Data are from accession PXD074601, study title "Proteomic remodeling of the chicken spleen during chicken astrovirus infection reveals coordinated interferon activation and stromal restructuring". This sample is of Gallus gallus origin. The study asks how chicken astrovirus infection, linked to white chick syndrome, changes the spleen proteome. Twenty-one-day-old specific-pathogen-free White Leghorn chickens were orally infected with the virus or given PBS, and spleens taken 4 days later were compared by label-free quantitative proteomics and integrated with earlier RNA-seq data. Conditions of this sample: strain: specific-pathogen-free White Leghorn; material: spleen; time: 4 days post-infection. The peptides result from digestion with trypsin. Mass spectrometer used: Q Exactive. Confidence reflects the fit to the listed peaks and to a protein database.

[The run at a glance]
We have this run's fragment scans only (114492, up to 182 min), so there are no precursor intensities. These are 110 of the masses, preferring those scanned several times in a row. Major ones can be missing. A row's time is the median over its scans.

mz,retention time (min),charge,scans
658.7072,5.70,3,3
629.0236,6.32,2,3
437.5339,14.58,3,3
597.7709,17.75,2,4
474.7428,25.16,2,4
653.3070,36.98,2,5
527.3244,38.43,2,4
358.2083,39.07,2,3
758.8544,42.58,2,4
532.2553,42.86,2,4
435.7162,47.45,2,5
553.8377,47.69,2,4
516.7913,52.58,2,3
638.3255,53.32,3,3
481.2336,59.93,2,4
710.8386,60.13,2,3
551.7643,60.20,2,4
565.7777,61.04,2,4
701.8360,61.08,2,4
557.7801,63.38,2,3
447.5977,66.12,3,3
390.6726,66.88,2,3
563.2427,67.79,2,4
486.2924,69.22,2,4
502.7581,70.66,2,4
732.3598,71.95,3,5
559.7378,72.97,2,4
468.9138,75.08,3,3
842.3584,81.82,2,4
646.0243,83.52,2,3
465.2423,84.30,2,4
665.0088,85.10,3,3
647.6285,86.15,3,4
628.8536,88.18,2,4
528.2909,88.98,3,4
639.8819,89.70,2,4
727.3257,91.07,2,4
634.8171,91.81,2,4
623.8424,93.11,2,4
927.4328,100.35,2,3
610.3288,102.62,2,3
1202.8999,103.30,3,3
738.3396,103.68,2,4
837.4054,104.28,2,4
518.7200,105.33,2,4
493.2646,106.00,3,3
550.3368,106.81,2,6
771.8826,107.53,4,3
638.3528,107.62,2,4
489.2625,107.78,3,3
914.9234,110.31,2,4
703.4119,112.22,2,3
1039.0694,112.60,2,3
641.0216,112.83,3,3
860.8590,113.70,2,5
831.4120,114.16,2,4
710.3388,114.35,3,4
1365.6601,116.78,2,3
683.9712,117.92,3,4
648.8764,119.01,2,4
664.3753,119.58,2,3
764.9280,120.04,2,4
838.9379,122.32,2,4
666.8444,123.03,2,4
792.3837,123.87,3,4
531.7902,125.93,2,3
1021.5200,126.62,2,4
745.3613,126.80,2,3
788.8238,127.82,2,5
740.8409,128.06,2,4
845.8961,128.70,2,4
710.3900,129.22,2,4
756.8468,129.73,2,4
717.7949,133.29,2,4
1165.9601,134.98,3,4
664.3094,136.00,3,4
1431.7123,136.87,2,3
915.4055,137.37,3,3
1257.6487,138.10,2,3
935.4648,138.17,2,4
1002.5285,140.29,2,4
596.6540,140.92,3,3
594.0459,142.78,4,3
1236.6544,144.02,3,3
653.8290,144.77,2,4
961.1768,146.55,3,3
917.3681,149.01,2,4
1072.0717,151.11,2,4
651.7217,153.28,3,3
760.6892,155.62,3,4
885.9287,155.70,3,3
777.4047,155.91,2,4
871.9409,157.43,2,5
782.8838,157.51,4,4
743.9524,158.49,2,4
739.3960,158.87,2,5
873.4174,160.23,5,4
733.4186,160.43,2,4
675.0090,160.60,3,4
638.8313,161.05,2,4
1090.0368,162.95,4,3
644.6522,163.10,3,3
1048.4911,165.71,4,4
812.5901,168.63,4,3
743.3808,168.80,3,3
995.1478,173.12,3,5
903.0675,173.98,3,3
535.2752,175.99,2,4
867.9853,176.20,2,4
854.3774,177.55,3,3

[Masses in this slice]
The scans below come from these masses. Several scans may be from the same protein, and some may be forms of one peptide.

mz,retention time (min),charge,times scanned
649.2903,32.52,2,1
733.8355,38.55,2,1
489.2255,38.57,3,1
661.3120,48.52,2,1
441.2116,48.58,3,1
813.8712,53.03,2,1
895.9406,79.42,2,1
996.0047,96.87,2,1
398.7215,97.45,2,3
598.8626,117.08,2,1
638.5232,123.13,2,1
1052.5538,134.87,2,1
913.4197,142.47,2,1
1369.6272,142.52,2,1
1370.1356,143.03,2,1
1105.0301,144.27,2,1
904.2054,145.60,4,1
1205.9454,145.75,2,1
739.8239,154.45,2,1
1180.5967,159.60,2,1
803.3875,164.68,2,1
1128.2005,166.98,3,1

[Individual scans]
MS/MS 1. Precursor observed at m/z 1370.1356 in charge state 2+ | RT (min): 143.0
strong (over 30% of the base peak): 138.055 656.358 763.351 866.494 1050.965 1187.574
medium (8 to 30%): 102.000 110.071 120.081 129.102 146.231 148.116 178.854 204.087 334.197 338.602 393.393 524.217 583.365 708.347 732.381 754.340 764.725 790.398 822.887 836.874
Best candidate: KPFPINHGETSDDSFLEDAIEVC[Methylthio]K at M+2 (65%)
Protein: Ubiquitin carboxyl-terminal hydrolase (UCHL3, A0A8V0X8W4), if the peptide is right
Labelled peaks:
524.22 y4
708.35 y6
583.37 b5
763.35 b14²⁺
836.87 b15²⁺
1050.97 b19²⁺
129.10 y1-H2O
754.34 b14-H2O²⁺
110.07 immonium H
120.08 immonium F

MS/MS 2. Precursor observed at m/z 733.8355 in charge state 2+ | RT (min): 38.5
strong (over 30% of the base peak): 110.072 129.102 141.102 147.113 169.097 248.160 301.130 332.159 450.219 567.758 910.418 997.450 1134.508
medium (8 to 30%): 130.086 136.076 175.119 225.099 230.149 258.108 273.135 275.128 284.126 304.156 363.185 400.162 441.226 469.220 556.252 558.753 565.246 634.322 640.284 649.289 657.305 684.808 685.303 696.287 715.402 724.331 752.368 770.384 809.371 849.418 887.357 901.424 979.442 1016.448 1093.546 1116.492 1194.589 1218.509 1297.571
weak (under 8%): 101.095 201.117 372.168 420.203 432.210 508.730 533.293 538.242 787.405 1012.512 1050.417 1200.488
Best candidate: PAYHSTLMDSDTK at M+1 (99%)
Protein: Actin-related protein 2/3 complex subunit 3 (ARPC3, A0A8V1A3U0)
Labelled peaks:
147.11 y1
248.16 y2
363.19 y3
450.22 y4
565.25 y5
696.29 y6
809.37 y7
910.42 y8
997.45 y9
1134.51 y10
567.76 y10²⁺
1297.57 y11
649.29 y11²⁺
684.81 y12²⁺
169.10 b2
332.16 b3
469.22 b4
556.25 b5
657.31 b6
770.38 b7
901.42 b8
1016.45 b9
508.73 b9²⁺
1218.51 b11
129.10 y1-H2O
130.09 y1-NH3
230.15 y2-H2O
432.21 y4-H2O
979.44 y9-H2O
1116.49 y10-H2O
558.75 y10-H2O²⁺
640.28 y11-H2O²⁺
538.24 b5-H2O
752.37 b7-H2O
1200.49 b11-H2O
141.10 a2
441.23 a4
724.33 precursor-H2O²⁺
225.10 int. HS
273.14 int. YH-CO
301.13 int. YH
372.17 int. AYH
110.07 immonium H
136.08 immonium Y

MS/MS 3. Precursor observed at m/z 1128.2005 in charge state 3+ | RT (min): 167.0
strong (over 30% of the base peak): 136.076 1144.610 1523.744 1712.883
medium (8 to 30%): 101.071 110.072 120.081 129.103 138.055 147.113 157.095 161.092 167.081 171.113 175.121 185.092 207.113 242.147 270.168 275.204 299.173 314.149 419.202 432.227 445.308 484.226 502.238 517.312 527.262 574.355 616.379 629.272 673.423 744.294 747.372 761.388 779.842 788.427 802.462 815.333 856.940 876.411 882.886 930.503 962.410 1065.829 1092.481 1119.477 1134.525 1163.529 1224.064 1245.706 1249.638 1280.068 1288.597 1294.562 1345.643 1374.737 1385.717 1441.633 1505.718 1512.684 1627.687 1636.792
Best candidate: TSPSFSSLQYQDAGNYIC[Methylthio]ETTLQEVEGLKK (90%)
Protein: CD166 antigen (ALCAM, P42292)
Labelled peaks:
147.11 y1
275.20 y2
445.31 y4
574.36 y5
673.42 y6
802.46 y7
1245.71 y11
1374.74 y12
1523.74 y13
1288.60 y22²⁺
1505.72 y26²⁺
129.10 y1-H2O
1134.53 y20-NH3²⁺
1280.07 y22-NH3²⁺
502.24 b5-H2O
161.09 a2
101.07 immonium Q
120.08 immonium F
136.08 immonium Y
Probable second peptide in the scan: SFEAGHDAFMAEFVYEYSR (2+, m/z 1128.49): b7 744.29, b8 815.33, y9 1163.53, y12 1512.68

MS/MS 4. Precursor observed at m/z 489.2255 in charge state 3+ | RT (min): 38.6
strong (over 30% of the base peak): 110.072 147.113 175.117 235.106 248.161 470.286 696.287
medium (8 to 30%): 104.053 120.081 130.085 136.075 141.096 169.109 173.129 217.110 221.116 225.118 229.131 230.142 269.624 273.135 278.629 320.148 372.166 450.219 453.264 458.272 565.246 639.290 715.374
Best candidate: PAYHSTLMDSDTK (99%)
Protein: Actin-related protein 2/3 complex subunit 3 (ARPC3, A0A8V1A3U0)
Labelled peaks:
147.11 y1
248.16 y2
450.22 y4
565.25 y5
696.29 y6
278.63 b5²⁺
130.09 y1-NH3
269.62 b5-H2O²⁺
639.29 b6-H2O
320.15 b6-H2O²⁺
235.11 int. AY
372.17 int. AYH
104.05 immonium M
110.07 immonium H
136.08 immonium Y

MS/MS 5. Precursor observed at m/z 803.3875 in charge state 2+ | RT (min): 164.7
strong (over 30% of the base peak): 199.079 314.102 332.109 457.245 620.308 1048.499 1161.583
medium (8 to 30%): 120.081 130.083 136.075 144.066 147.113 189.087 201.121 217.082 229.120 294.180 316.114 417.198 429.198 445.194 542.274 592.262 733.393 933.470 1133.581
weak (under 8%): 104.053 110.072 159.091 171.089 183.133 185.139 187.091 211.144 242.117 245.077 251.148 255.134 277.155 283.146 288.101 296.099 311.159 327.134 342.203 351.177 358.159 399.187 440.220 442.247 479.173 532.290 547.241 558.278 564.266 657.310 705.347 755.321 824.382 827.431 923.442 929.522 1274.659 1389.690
Best candidate: DTDIIDEAIYYFK (99%)
Protein: Actin-related protein 2/3 complex subunit 3 (ARPC3, A0A8V1A3U0)
Labelled peaks:
147.11 y1
294.18 y2
457.25 y3
620.31 y4
733.39 y5
933.47 y7
1048.50 y8
1161.58 y9
1274.66 y10
1389.69 y11
217.08 b2
332.11 b3
445.19 b4
558.28 b5
277.16 y2-NH3
440.22 y3-NH3
314.10 b3-H2O
189.09 a2
417.20 a4
201.12 int. DI-CO
229.12 int. DI
245.08 int. DE
316.11 int. DEA
327.13 int. YY
342.20 int. DII
358.16 int. IDE
429.20 int. IDEA
120.08 immonium F
136.08 immonium Y

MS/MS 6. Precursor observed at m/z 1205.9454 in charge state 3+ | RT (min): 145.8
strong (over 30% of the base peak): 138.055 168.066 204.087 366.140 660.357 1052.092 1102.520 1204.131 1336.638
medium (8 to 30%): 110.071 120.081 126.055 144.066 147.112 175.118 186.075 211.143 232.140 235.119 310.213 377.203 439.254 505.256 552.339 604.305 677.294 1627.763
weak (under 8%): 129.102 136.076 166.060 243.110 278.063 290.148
Best candidate: QC[Methylthio]IVSHPVNPPYFVPLVEIVPHPETDPSVTEK at M+2 (60%)
Protein: L-gulonate 3-dehydrogenase (CRYL1, A0A8V0XPP8), if the peptide is right
Labelled peaks:
147.11 y1
377.20 y3
660.36 y6
1102.52 y10
1336.64 y12
278.06 b2
1627.76 b14
129.10 y1-H2O
310.21 int. VPL
439.25 int. PLVE
552.34 int. PLVEI
110.07 immonium H
120.08 immonium F
136.08 immonium Y

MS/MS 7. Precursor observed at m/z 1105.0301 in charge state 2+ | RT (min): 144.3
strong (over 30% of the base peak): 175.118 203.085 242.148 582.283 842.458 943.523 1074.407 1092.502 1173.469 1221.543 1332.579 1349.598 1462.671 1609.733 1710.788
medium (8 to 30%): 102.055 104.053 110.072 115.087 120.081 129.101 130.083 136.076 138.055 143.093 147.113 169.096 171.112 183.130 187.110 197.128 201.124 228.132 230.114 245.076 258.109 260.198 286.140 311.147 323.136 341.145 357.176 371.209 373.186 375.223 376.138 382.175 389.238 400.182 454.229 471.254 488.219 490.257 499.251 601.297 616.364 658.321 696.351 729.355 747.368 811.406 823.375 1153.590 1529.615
Best candidate: AAVEGATFIQEC[Methylthio]TPENLELK (99%)
Protein: L-gulonate 3-dehydrogenase (CRYL1, A0A8V0XPP8)
Labelled peaks:
147.11 y1
260.20 y2
389.24 y3
616.36 y5
842.46 y7
943.52 y8
1092.50 y9
1221.54 y10
1349.60 y11
1462.67 y12
1609.73 y13
1710.79 y14
242.15 b3
499.25 b6
747.37 b8
129.10 y1-H2O
1332.58 y11-NH3
582.28 b7-H2O
729.36 b8-H2O
115.09 a2
471.25 a6
171.11 int. AV
228.13 int. NL
230.11 int. GAT
258.11 int. QE
286.14 int. VEG
323.14 int. PEN-H2O
341.15 int. PEN
357.18 int. ENL
454.23 int. PENL
696.35 int. PENLEL
102.06 immonium E
120.08 immonium F

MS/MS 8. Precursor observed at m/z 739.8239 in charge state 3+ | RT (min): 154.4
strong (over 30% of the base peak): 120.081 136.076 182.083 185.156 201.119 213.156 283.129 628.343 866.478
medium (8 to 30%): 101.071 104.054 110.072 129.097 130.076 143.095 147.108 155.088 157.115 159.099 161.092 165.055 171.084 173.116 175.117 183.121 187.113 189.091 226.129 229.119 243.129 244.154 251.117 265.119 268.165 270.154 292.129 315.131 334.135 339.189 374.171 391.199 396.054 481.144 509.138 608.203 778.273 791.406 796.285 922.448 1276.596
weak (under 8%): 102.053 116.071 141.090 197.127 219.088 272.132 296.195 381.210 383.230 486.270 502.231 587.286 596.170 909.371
Best candidate: unidentified

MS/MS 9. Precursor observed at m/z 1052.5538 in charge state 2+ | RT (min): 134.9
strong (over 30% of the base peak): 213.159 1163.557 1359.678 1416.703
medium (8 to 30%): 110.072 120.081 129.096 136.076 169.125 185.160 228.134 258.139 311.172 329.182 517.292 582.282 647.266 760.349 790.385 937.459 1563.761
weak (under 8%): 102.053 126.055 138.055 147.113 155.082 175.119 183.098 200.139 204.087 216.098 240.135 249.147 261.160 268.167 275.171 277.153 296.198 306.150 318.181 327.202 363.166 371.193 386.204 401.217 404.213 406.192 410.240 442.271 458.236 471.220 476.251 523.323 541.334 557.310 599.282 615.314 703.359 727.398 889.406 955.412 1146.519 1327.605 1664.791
Best candidate: LVLNTFGPVPEFSGEIEQK (99%)
Protein: L-gulonate 3-dehydrogenase (CRYL1, A0A8V0XPP8)
Labelled peaks:
147.11 y1
275.17 y2
404.21 y3
517.29 y4
703.36 y6
790.39 y7
937.46 y8
1163.56 y10
582.28 y10²⁺
1359.68 y12
1416.70 y13
1563.76 y14
1664.79 y15
213.16 b2
541.33 b5
386.20 y3-H2O
1146.52 y10-NH3
523.32 b5-H2O
155.08 int. GP
200.14 int. LN-CO
216.10 int. NT
228.13 int. LN
311.17 int. LNT-H2O
327.20 int. VLN
329.18 int. LNT
363.17 int. NTF
371.19 int. IEQ
401.22 int. FGPV
476.25 int. LNTF
647.27 int. PEFSGE
102.05 immonium E
120.08 immonium F

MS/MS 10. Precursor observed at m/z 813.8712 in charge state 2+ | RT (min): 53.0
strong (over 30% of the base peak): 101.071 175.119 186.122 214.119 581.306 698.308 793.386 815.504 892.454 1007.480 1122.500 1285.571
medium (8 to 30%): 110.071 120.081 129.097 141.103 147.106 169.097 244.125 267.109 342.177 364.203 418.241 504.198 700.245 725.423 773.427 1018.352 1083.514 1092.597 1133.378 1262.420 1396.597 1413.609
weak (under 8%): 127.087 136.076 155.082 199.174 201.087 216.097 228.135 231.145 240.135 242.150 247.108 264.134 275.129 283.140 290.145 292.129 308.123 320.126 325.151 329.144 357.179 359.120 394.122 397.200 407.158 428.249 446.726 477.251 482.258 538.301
Best candidate: NVQYDDVPDYKDR (99%)
Protein: CD166 antigen (ALCAM, P42292)
Labelled peaks:
175.12 y1
290.15 y2
418.24 y3
581.31 y4
793.39 y6
397.20 y6²⁺
892.45 y7
446.73 y7²⁺
1007.48 y8
1122.50 y9
1285.57 y10
214.12 b2
342.18 b3
1396.60 y11-NH3
698.31 y11-H2O²⁺
325.15 b3-NH3
186.12 a2
228.14 int. VQ
264.13 int. QY-CO
292.13 int. QY
394.12 int. YDD
407.16 int. QYD
101.07 immonium Q
136.08 immonium Y

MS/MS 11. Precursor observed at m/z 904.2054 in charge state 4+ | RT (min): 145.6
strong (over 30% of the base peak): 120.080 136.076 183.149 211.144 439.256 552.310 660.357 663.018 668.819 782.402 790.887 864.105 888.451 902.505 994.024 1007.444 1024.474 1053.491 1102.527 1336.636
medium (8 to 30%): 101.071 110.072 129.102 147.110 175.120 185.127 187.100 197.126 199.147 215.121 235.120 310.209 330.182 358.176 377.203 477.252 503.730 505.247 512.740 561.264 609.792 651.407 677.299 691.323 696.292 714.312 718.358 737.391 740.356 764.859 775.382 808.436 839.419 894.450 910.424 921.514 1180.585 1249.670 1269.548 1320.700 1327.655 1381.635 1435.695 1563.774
Best candidate: QC[Methylthio]IVSHPVNPPYFVPLVEIVPHPETDPSVTEK (90%)
Protein: L-gulonate 3-dehydrogenase (CRYL1, A0A8V0XPP8)
Labelled peaks:
377.20 y3
660.36 y6
775.38 y7
1102.53 y10
1336.64 y12
668.82 y12²⁺
1435.70 y13
718.36 y13²⁺
839.42 y15²⁺
994.02 y18²⁺
663.02 y18³⁺
864.11 y23³⁺
714.31 b6
910.42 b8
1024.47 b9
512.74 b9²⁺
561.26 b10²⁺
609.79 b11²⁺
1381.64 b12
691.32 b12²⁺
764.86 b13²⁺
129.10 y1-H2O
696.29 b6-H2O
1007.44 b9-NH3
503.73 b9-H2O²⁺
101.07 a1
183.15 int. PL-CO
211.14 int. PL
235.12 int. HP
358.18 int. PPY
439.26 int. PLVE
505.25 int. PPYF
651.41 int. PLVEIV
110.07 immonium H
120.08 immonium F
136.08 immonium Y

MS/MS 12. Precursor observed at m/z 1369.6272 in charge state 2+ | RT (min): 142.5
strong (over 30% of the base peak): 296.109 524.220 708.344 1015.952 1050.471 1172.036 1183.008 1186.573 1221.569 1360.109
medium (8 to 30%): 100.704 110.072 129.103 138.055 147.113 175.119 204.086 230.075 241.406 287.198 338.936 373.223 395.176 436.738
Best candidate: KPFPINHGETSDDSFLEDAIEVC[Methylthio]K at M+1 (85%)
Protein: Ubiquitin carboxyl-terminal hydrolase (UCHL3, A0A8V0X8W4)
Labelled peaks:
147.11 y1
296.11 y2
395.18 y3
524.22 y4
708.34 y6
1183.01 y21²⁺
373.22 b3
1172.04 b21²⁺
1221.57 b22²⁺
129.10 y1-H2O
1360.11 precursor-H2O²⁺
110.07 immonium H

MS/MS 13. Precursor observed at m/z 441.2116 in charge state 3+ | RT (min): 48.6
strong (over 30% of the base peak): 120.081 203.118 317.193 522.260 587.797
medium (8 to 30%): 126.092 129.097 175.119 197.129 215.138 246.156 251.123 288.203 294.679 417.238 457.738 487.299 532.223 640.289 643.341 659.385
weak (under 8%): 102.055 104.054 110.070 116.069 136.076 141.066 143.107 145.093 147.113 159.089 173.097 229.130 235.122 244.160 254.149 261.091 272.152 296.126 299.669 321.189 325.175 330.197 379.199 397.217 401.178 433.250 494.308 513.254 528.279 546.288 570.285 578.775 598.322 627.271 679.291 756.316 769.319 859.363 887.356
Best candidate: FMERDPEELR (99%)
Protein: Ubiquitin carboxyl-terminal hydrolase (UCHL3, A0A8V0X8W4)
Labelled peaks:
175.12 y1
288.20 y2
546.29 y4
643.34 y5
457.74 y7²⁺
522.26 y8²⁺
679.29 b5
528.28 y4-H2O
513.25 y8-H2O²⁺
578.78 y9-H2O²⁺
251.12 a2
401.18 int. ERD
102.06 immonium E
104.05 immonium M
120.08 immonium F

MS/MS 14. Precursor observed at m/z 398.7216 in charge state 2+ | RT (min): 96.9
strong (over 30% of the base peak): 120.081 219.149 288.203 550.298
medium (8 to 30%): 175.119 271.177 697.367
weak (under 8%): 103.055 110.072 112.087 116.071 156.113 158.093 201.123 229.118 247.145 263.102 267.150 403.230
Best candidate: VFAAGGFK (25%)
Protein: L-gulonate 3-dehydrogenase (CRYL1, A0A8V0XPP8), if the peptide is right
Labelled peaks:
550.30 y6
697.37 y7
247.15 b2
219.15 a2
120.08 immonium F

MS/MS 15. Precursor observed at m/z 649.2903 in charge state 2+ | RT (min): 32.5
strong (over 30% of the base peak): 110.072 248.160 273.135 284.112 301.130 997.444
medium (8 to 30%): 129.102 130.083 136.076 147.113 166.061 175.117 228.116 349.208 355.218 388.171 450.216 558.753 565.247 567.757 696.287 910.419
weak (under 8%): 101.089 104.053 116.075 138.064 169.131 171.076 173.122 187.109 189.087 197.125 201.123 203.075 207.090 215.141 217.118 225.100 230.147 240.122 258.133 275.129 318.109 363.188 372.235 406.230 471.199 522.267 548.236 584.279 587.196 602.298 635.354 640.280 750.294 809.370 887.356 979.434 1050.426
Compared with scan 4, the neutral mass is about 168.09 Da lighter. Shared peaks include scan 4's y1, y2, y4, y5 and y6.
Best candidate: YHSTLMDSDTK (99%)
Protein: Actin-related protein 2/3 complex subunit 3 (ARPC3, A0A8V1A3U0)
Labelled peaks:
147.11 y1
248.16 y2
363.19 y3
450.22 y4
565.25 y5
696.29 y6
809.37 y7
910.42 y8
997.44 y9
567.76 y10²⁺
301.13 b2
602.30 b5
1050.43 b9
129.10 y1-H2O
230.15 y2-H2O
979.43 y9-H2O
558.75 y10-H2O²⁺
471.20 b4-H2O
584.28 b5-H2O
273.14 a2
640.28 precursor-H2O²⁺
171.08 int. ST-H2O
189.09 int. ST
215.14 int. TL
225.10 int. HS
104.05 immonium M
110.07 immonium H
136.08 immonium Y

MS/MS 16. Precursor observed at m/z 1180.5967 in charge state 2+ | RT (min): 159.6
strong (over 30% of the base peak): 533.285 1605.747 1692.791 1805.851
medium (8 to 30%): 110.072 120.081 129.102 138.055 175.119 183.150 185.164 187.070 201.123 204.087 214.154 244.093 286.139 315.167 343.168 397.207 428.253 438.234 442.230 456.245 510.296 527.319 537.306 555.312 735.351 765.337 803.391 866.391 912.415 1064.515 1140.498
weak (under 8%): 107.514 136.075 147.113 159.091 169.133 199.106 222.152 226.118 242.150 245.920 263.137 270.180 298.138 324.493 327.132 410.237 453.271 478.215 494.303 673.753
Best candidate: LVGEGVISPTDLDVVMSDGLGMR (90%)
Protein: L-gulonate 3-dehydrogenase (CRYL1, A0A8V0XPP8)
Labelled peaks:
175.12 y1
533.29 y5
735.35 y7
866.39 y8
1064.52 y10
1605.75 y15
803.39 y15²⁺
1692.79 y16
1805.85 y17
270.18 b3
456.25 b5
555.31 b6
438.23 b5-H2O
537.31 b6-H2O
185.16 a2
428.25 a5
527.32 a6
187.07 int. GE
199.11 int. PT
201.12 int. IS
244.09 int. GEG
286.14 int. VGE

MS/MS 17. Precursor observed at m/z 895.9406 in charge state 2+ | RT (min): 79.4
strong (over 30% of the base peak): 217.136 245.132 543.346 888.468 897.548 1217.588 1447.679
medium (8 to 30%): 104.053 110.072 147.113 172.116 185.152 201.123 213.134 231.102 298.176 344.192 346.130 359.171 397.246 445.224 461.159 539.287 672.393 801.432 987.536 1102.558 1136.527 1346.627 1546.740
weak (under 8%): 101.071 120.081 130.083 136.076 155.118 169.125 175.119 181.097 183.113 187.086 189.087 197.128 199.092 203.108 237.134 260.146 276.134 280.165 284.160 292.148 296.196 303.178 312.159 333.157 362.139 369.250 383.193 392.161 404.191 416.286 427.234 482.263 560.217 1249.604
Best candidate: MLVTEDDVSEEPTVVK (99%)
Protein: CD166 antigen (ALCAM, P42292)
Labelled peaks:
147.11 y1
543.35 y5
672.39 y6
801.43 y7
888.47 y8
987.54 y9
1102.56 y10
1217.59 y11
1346.63 y12
1447.68 y13
1546.74 y14
245.13 b2
427.23 b4-H2O
217.14 a2
183.11 int. VT-H2O
201.12 int. VT
280.17 int. PTV-H2O
298.18 int. PTV
397.25 int. PTVV
104.05 immonium M

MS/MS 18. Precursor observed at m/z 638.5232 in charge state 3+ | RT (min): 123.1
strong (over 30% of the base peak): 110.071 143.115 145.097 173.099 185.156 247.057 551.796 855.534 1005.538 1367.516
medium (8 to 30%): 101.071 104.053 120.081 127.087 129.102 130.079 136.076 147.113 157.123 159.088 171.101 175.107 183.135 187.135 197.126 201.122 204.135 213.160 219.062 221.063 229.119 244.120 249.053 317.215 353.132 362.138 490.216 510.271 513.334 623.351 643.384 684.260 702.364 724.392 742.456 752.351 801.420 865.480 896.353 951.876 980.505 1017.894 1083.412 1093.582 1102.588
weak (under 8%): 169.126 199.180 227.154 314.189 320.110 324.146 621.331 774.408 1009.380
Best candidate: no confident match

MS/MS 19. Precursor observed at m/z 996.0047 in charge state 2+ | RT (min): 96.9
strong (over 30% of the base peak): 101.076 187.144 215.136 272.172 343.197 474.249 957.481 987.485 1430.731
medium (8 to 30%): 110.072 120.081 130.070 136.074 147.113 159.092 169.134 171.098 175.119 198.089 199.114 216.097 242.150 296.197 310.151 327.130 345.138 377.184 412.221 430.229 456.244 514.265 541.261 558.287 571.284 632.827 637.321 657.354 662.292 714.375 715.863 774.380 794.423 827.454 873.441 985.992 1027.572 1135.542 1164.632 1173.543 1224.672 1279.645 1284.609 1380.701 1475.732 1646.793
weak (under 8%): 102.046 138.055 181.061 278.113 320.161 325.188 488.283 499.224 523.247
Best candidate: TIQSEPVVFDVHYPTEK at M+2 (99%)
Protein: CD166 antigen (ALCAM, P42292)
Labelled peaks:
147.11 y1
474.25 y4
637.32 y5
774.38 y6
873.44 y7
1135.54 y9
1430.73 y12
715.86 y12²⁺
1646.79 y14
215.14 b2
343.20 b3
430.23 b4
456.24 y4-H2O
325.19 b3-H2O
412.22 b4-H2O
541.26 b5-H2O
187.14 a2
985.99 precursor-H2O²⁺
198.09 int. QS-H2O
216.10 int. QS
242.15 int. IQ
296.20 int. PVV
327.13 int. QSE-H2O
345.14 int. QSE
558.29 int. PVVFD
110.07 immonium H
120.08 immonium F
136.07 immonium Y

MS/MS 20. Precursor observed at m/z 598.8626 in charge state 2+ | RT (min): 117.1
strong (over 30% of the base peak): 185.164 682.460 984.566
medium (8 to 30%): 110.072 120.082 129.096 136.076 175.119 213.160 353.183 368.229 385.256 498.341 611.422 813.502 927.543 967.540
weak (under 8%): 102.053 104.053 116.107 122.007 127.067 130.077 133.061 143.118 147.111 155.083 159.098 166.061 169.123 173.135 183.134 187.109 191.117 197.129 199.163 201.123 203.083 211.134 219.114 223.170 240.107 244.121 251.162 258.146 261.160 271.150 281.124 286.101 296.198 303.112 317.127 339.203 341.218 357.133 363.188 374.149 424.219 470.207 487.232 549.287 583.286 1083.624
Best candidate: LVGNMALLPIR (99%)
Protein: Actin-related protein 2/3 complex subunit 3 (ARPC3, A0A8V1A3U0)
Labelled peaks:
175.12 y1
385.26 y3
498.34 y4
611.42 y5
682.46 y6
813.50 y7
927.54 y8
984.57 y9
213.16 b2
368.23 y3-NH3
967.54 y9-NH3
185.16 a2
203.08 int. MA
303.11 int. GNM
317.13 int. NMA
374.15 int. GNMA
104.05 immonium M

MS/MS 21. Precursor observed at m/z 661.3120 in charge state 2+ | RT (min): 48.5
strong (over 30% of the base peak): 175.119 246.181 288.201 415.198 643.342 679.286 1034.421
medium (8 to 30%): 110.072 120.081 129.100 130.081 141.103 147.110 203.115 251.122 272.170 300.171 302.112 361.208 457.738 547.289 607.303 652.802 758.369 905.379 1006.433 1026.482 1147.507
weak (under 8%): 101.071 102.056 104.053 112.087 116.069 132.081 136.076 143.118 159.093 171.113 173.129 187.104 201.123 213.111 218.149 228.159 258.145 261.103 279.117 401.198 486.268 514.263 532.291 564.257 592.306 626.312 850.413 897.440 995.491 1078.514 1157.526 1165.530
Same neutral mass as scan 13, in a different charge state and at about the same time. The peaks in common include scan 13's b5, y1, y2, y5 and y7²⁺.
Best candidate: FMERDPEELR (99%)
Protein: Ubiquitin carboxyl-terminal hydrolase (UCHL3, A0A8V0X8W4)
Labelled peaks:
175.12 y1
288.20 y2
643.34 y5
758.37 y6
457.74 y7²⁺
279.12 b2
564.26 b4
679.29 b5
905.38 b7
1034.42 b8
1147.51 b9
626.31 y5-NH3
897.44 y7-NH3
1026.48 y8-NH3
1157.53 y9-NH3
261.10 b2-H2O
251.12 a2
1006.43 a8
652.80 precursor-NH3²⁺
102.06 immonium E
104.05 immonium M
112.09 immonium R-NH3
120.08 immonium F

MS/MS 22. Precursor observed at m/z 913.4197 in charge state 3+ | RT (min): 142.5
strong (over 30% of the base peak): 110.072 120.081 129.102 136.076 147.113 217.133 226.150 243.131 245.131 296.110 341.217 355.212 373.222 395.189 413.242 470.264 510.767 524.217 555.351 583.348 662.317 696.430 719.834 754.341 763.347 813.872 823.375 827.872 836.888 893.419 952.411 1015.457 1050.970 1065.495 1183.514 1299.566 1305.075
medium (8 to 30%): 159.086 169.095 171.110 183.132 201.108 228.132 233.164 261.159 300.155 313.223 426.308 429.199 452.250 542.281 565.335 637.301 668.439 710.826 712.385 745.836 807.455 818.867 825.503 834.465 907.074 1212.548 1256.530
Best candidate: KPFPINHGETSDDSFLEDAIEVC[Methylthio]K at M+1 (99%)
Protein: Ubiquitin carboxyl-terminal hydrolase (UCHL3, A0A8V0X8W4)
Labelled peaks:
147.11 y1
296.11 y2
524.22 y4
637.30 y5
823.38 y7
952.41 y8
1065.50 y9
1212.55 y10
1256.53 y22²⁺
1305.08 y23²⁺
373.22 b3
834.47 b7
510.77 b9²⁺
662.32 b12²⁺
719.83 b13²⁺
763.35 b14²⁺
836.89 b15²⁺
893.42 b16²⁺
1015.46 b18²⁺
1050.97 b19²⁺
129.10 y1-H2O
355.21 b3-H2O
710.83 b13-H2O²⁺
754.34 b14-H2O²⁺
827.87 b15-H2O²⁺
907.07 precursor-H2O³⁺
228.13 int. IN
233.16 int. FL-CO
243.13 int. LE
261.16 int. FL
300.16 int. DAI
429.20 int. LEDA
110.07 immonium H
120.08 immonium F

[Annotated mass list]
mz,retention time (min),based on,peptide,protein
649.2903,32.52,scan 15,YHSTLMDSDTK,ARPC3
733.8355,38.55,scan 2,PAYHSTLMDSDTK at M+1,ARPC3
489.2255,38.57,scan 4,PAYHSTLMDSDTK,ARPC3
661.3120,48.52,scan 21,FMERDPEELR,UCHL3
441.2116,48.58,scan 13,FMERDPEELR,UCHL3
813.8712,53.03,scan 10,NVQYDDVPDYKDR,ALCAM
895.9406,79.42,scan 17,MLVTEDDVSEEPTVVK,ALCAM
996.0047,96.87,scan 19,TIQSEPVVFDVHYPTEK at M+2,ALCAM
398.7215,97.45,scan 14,VFAAGGFK (only a guess),"CRYL1, if the peptide is right"
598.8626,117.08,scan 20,LVGNMALLPIR,ARPC3
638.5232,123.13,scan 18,unlabelled,-
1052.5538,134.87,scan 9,LVLNTFGPVPEFSGEIEQK,CRYL1
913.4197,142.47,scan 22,KPFPINHGETSDDSFLEDAIEVC[Methylthio]K at M+1,UCHL3
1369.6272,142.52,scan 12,KPFPINHGETSDDSFLEDAIEVC[Methylthio]K at M+1,UCHL3
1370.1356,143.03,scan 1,KPFPINHGETSDDSFLEDAIEVC[Methylthio]K at M+2 (uncertain),"UCHL3, if the peptide is right"
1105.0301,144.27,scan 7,AAVEGATFIQEC[Methylthio]TPENLELK,CRYL1
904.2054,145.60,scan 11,QC[Methylthio]IVSHPVNPPYFVPLVEIVPHPETDPSVTEK,CRYL1
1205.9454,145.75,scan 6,QC[Methylthio]IVSHPVNPPYFVPLVEIVPHPETDPSVTEK at M+2 (uncertain),"CRYL1, if the peptide is right"
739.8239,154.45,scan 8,unlabelled,-
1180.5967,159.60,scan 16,LVGEGVISPTDLDVVMSDGLGMR,CRYL1
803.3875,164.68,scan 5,DTDIIDEAIYYFK,ARPC3
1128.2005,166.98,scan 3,TSPSFSSLQYQDAGNYIC[Methylthio]ETTLQEVEGLKK,ALCAM

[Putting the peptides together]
- Scans 2, 4, 5, 15 and 20: 4 peptides of Actin-related protein 2/3 complex subunit 3 (ARPC3, A0A8V1A3U0). These scans cover residues 2-25 and 65-77 of its 205 residues.
- Scans 3, 10, 17 and 19: 4 peptides of CD166 antigen (ALCAM, P42292). These scans cover residues 83-95, 120-135, 238-254 and 380-409 of its 588 residues.
- Scans 7, 9, 11 and 16: 4 peptides of L-gulonate 3-dehydrogenase (CRYL1, A0A8V0XPP8). These scans cover residues 108-127, 165-196, 234-256 and 286-304 of its 344 residues. Scans 6 and 14 may belong here too.
- Scans 12, 13, 21 and 22: 2 peptides of Ubiquitin carboxyl-terminal hydrolase (UCHL3, A0A8V0X8W4). These scans cover residues 257-280 and 282-291 of its 300 residues. Scan 1 may belong here too.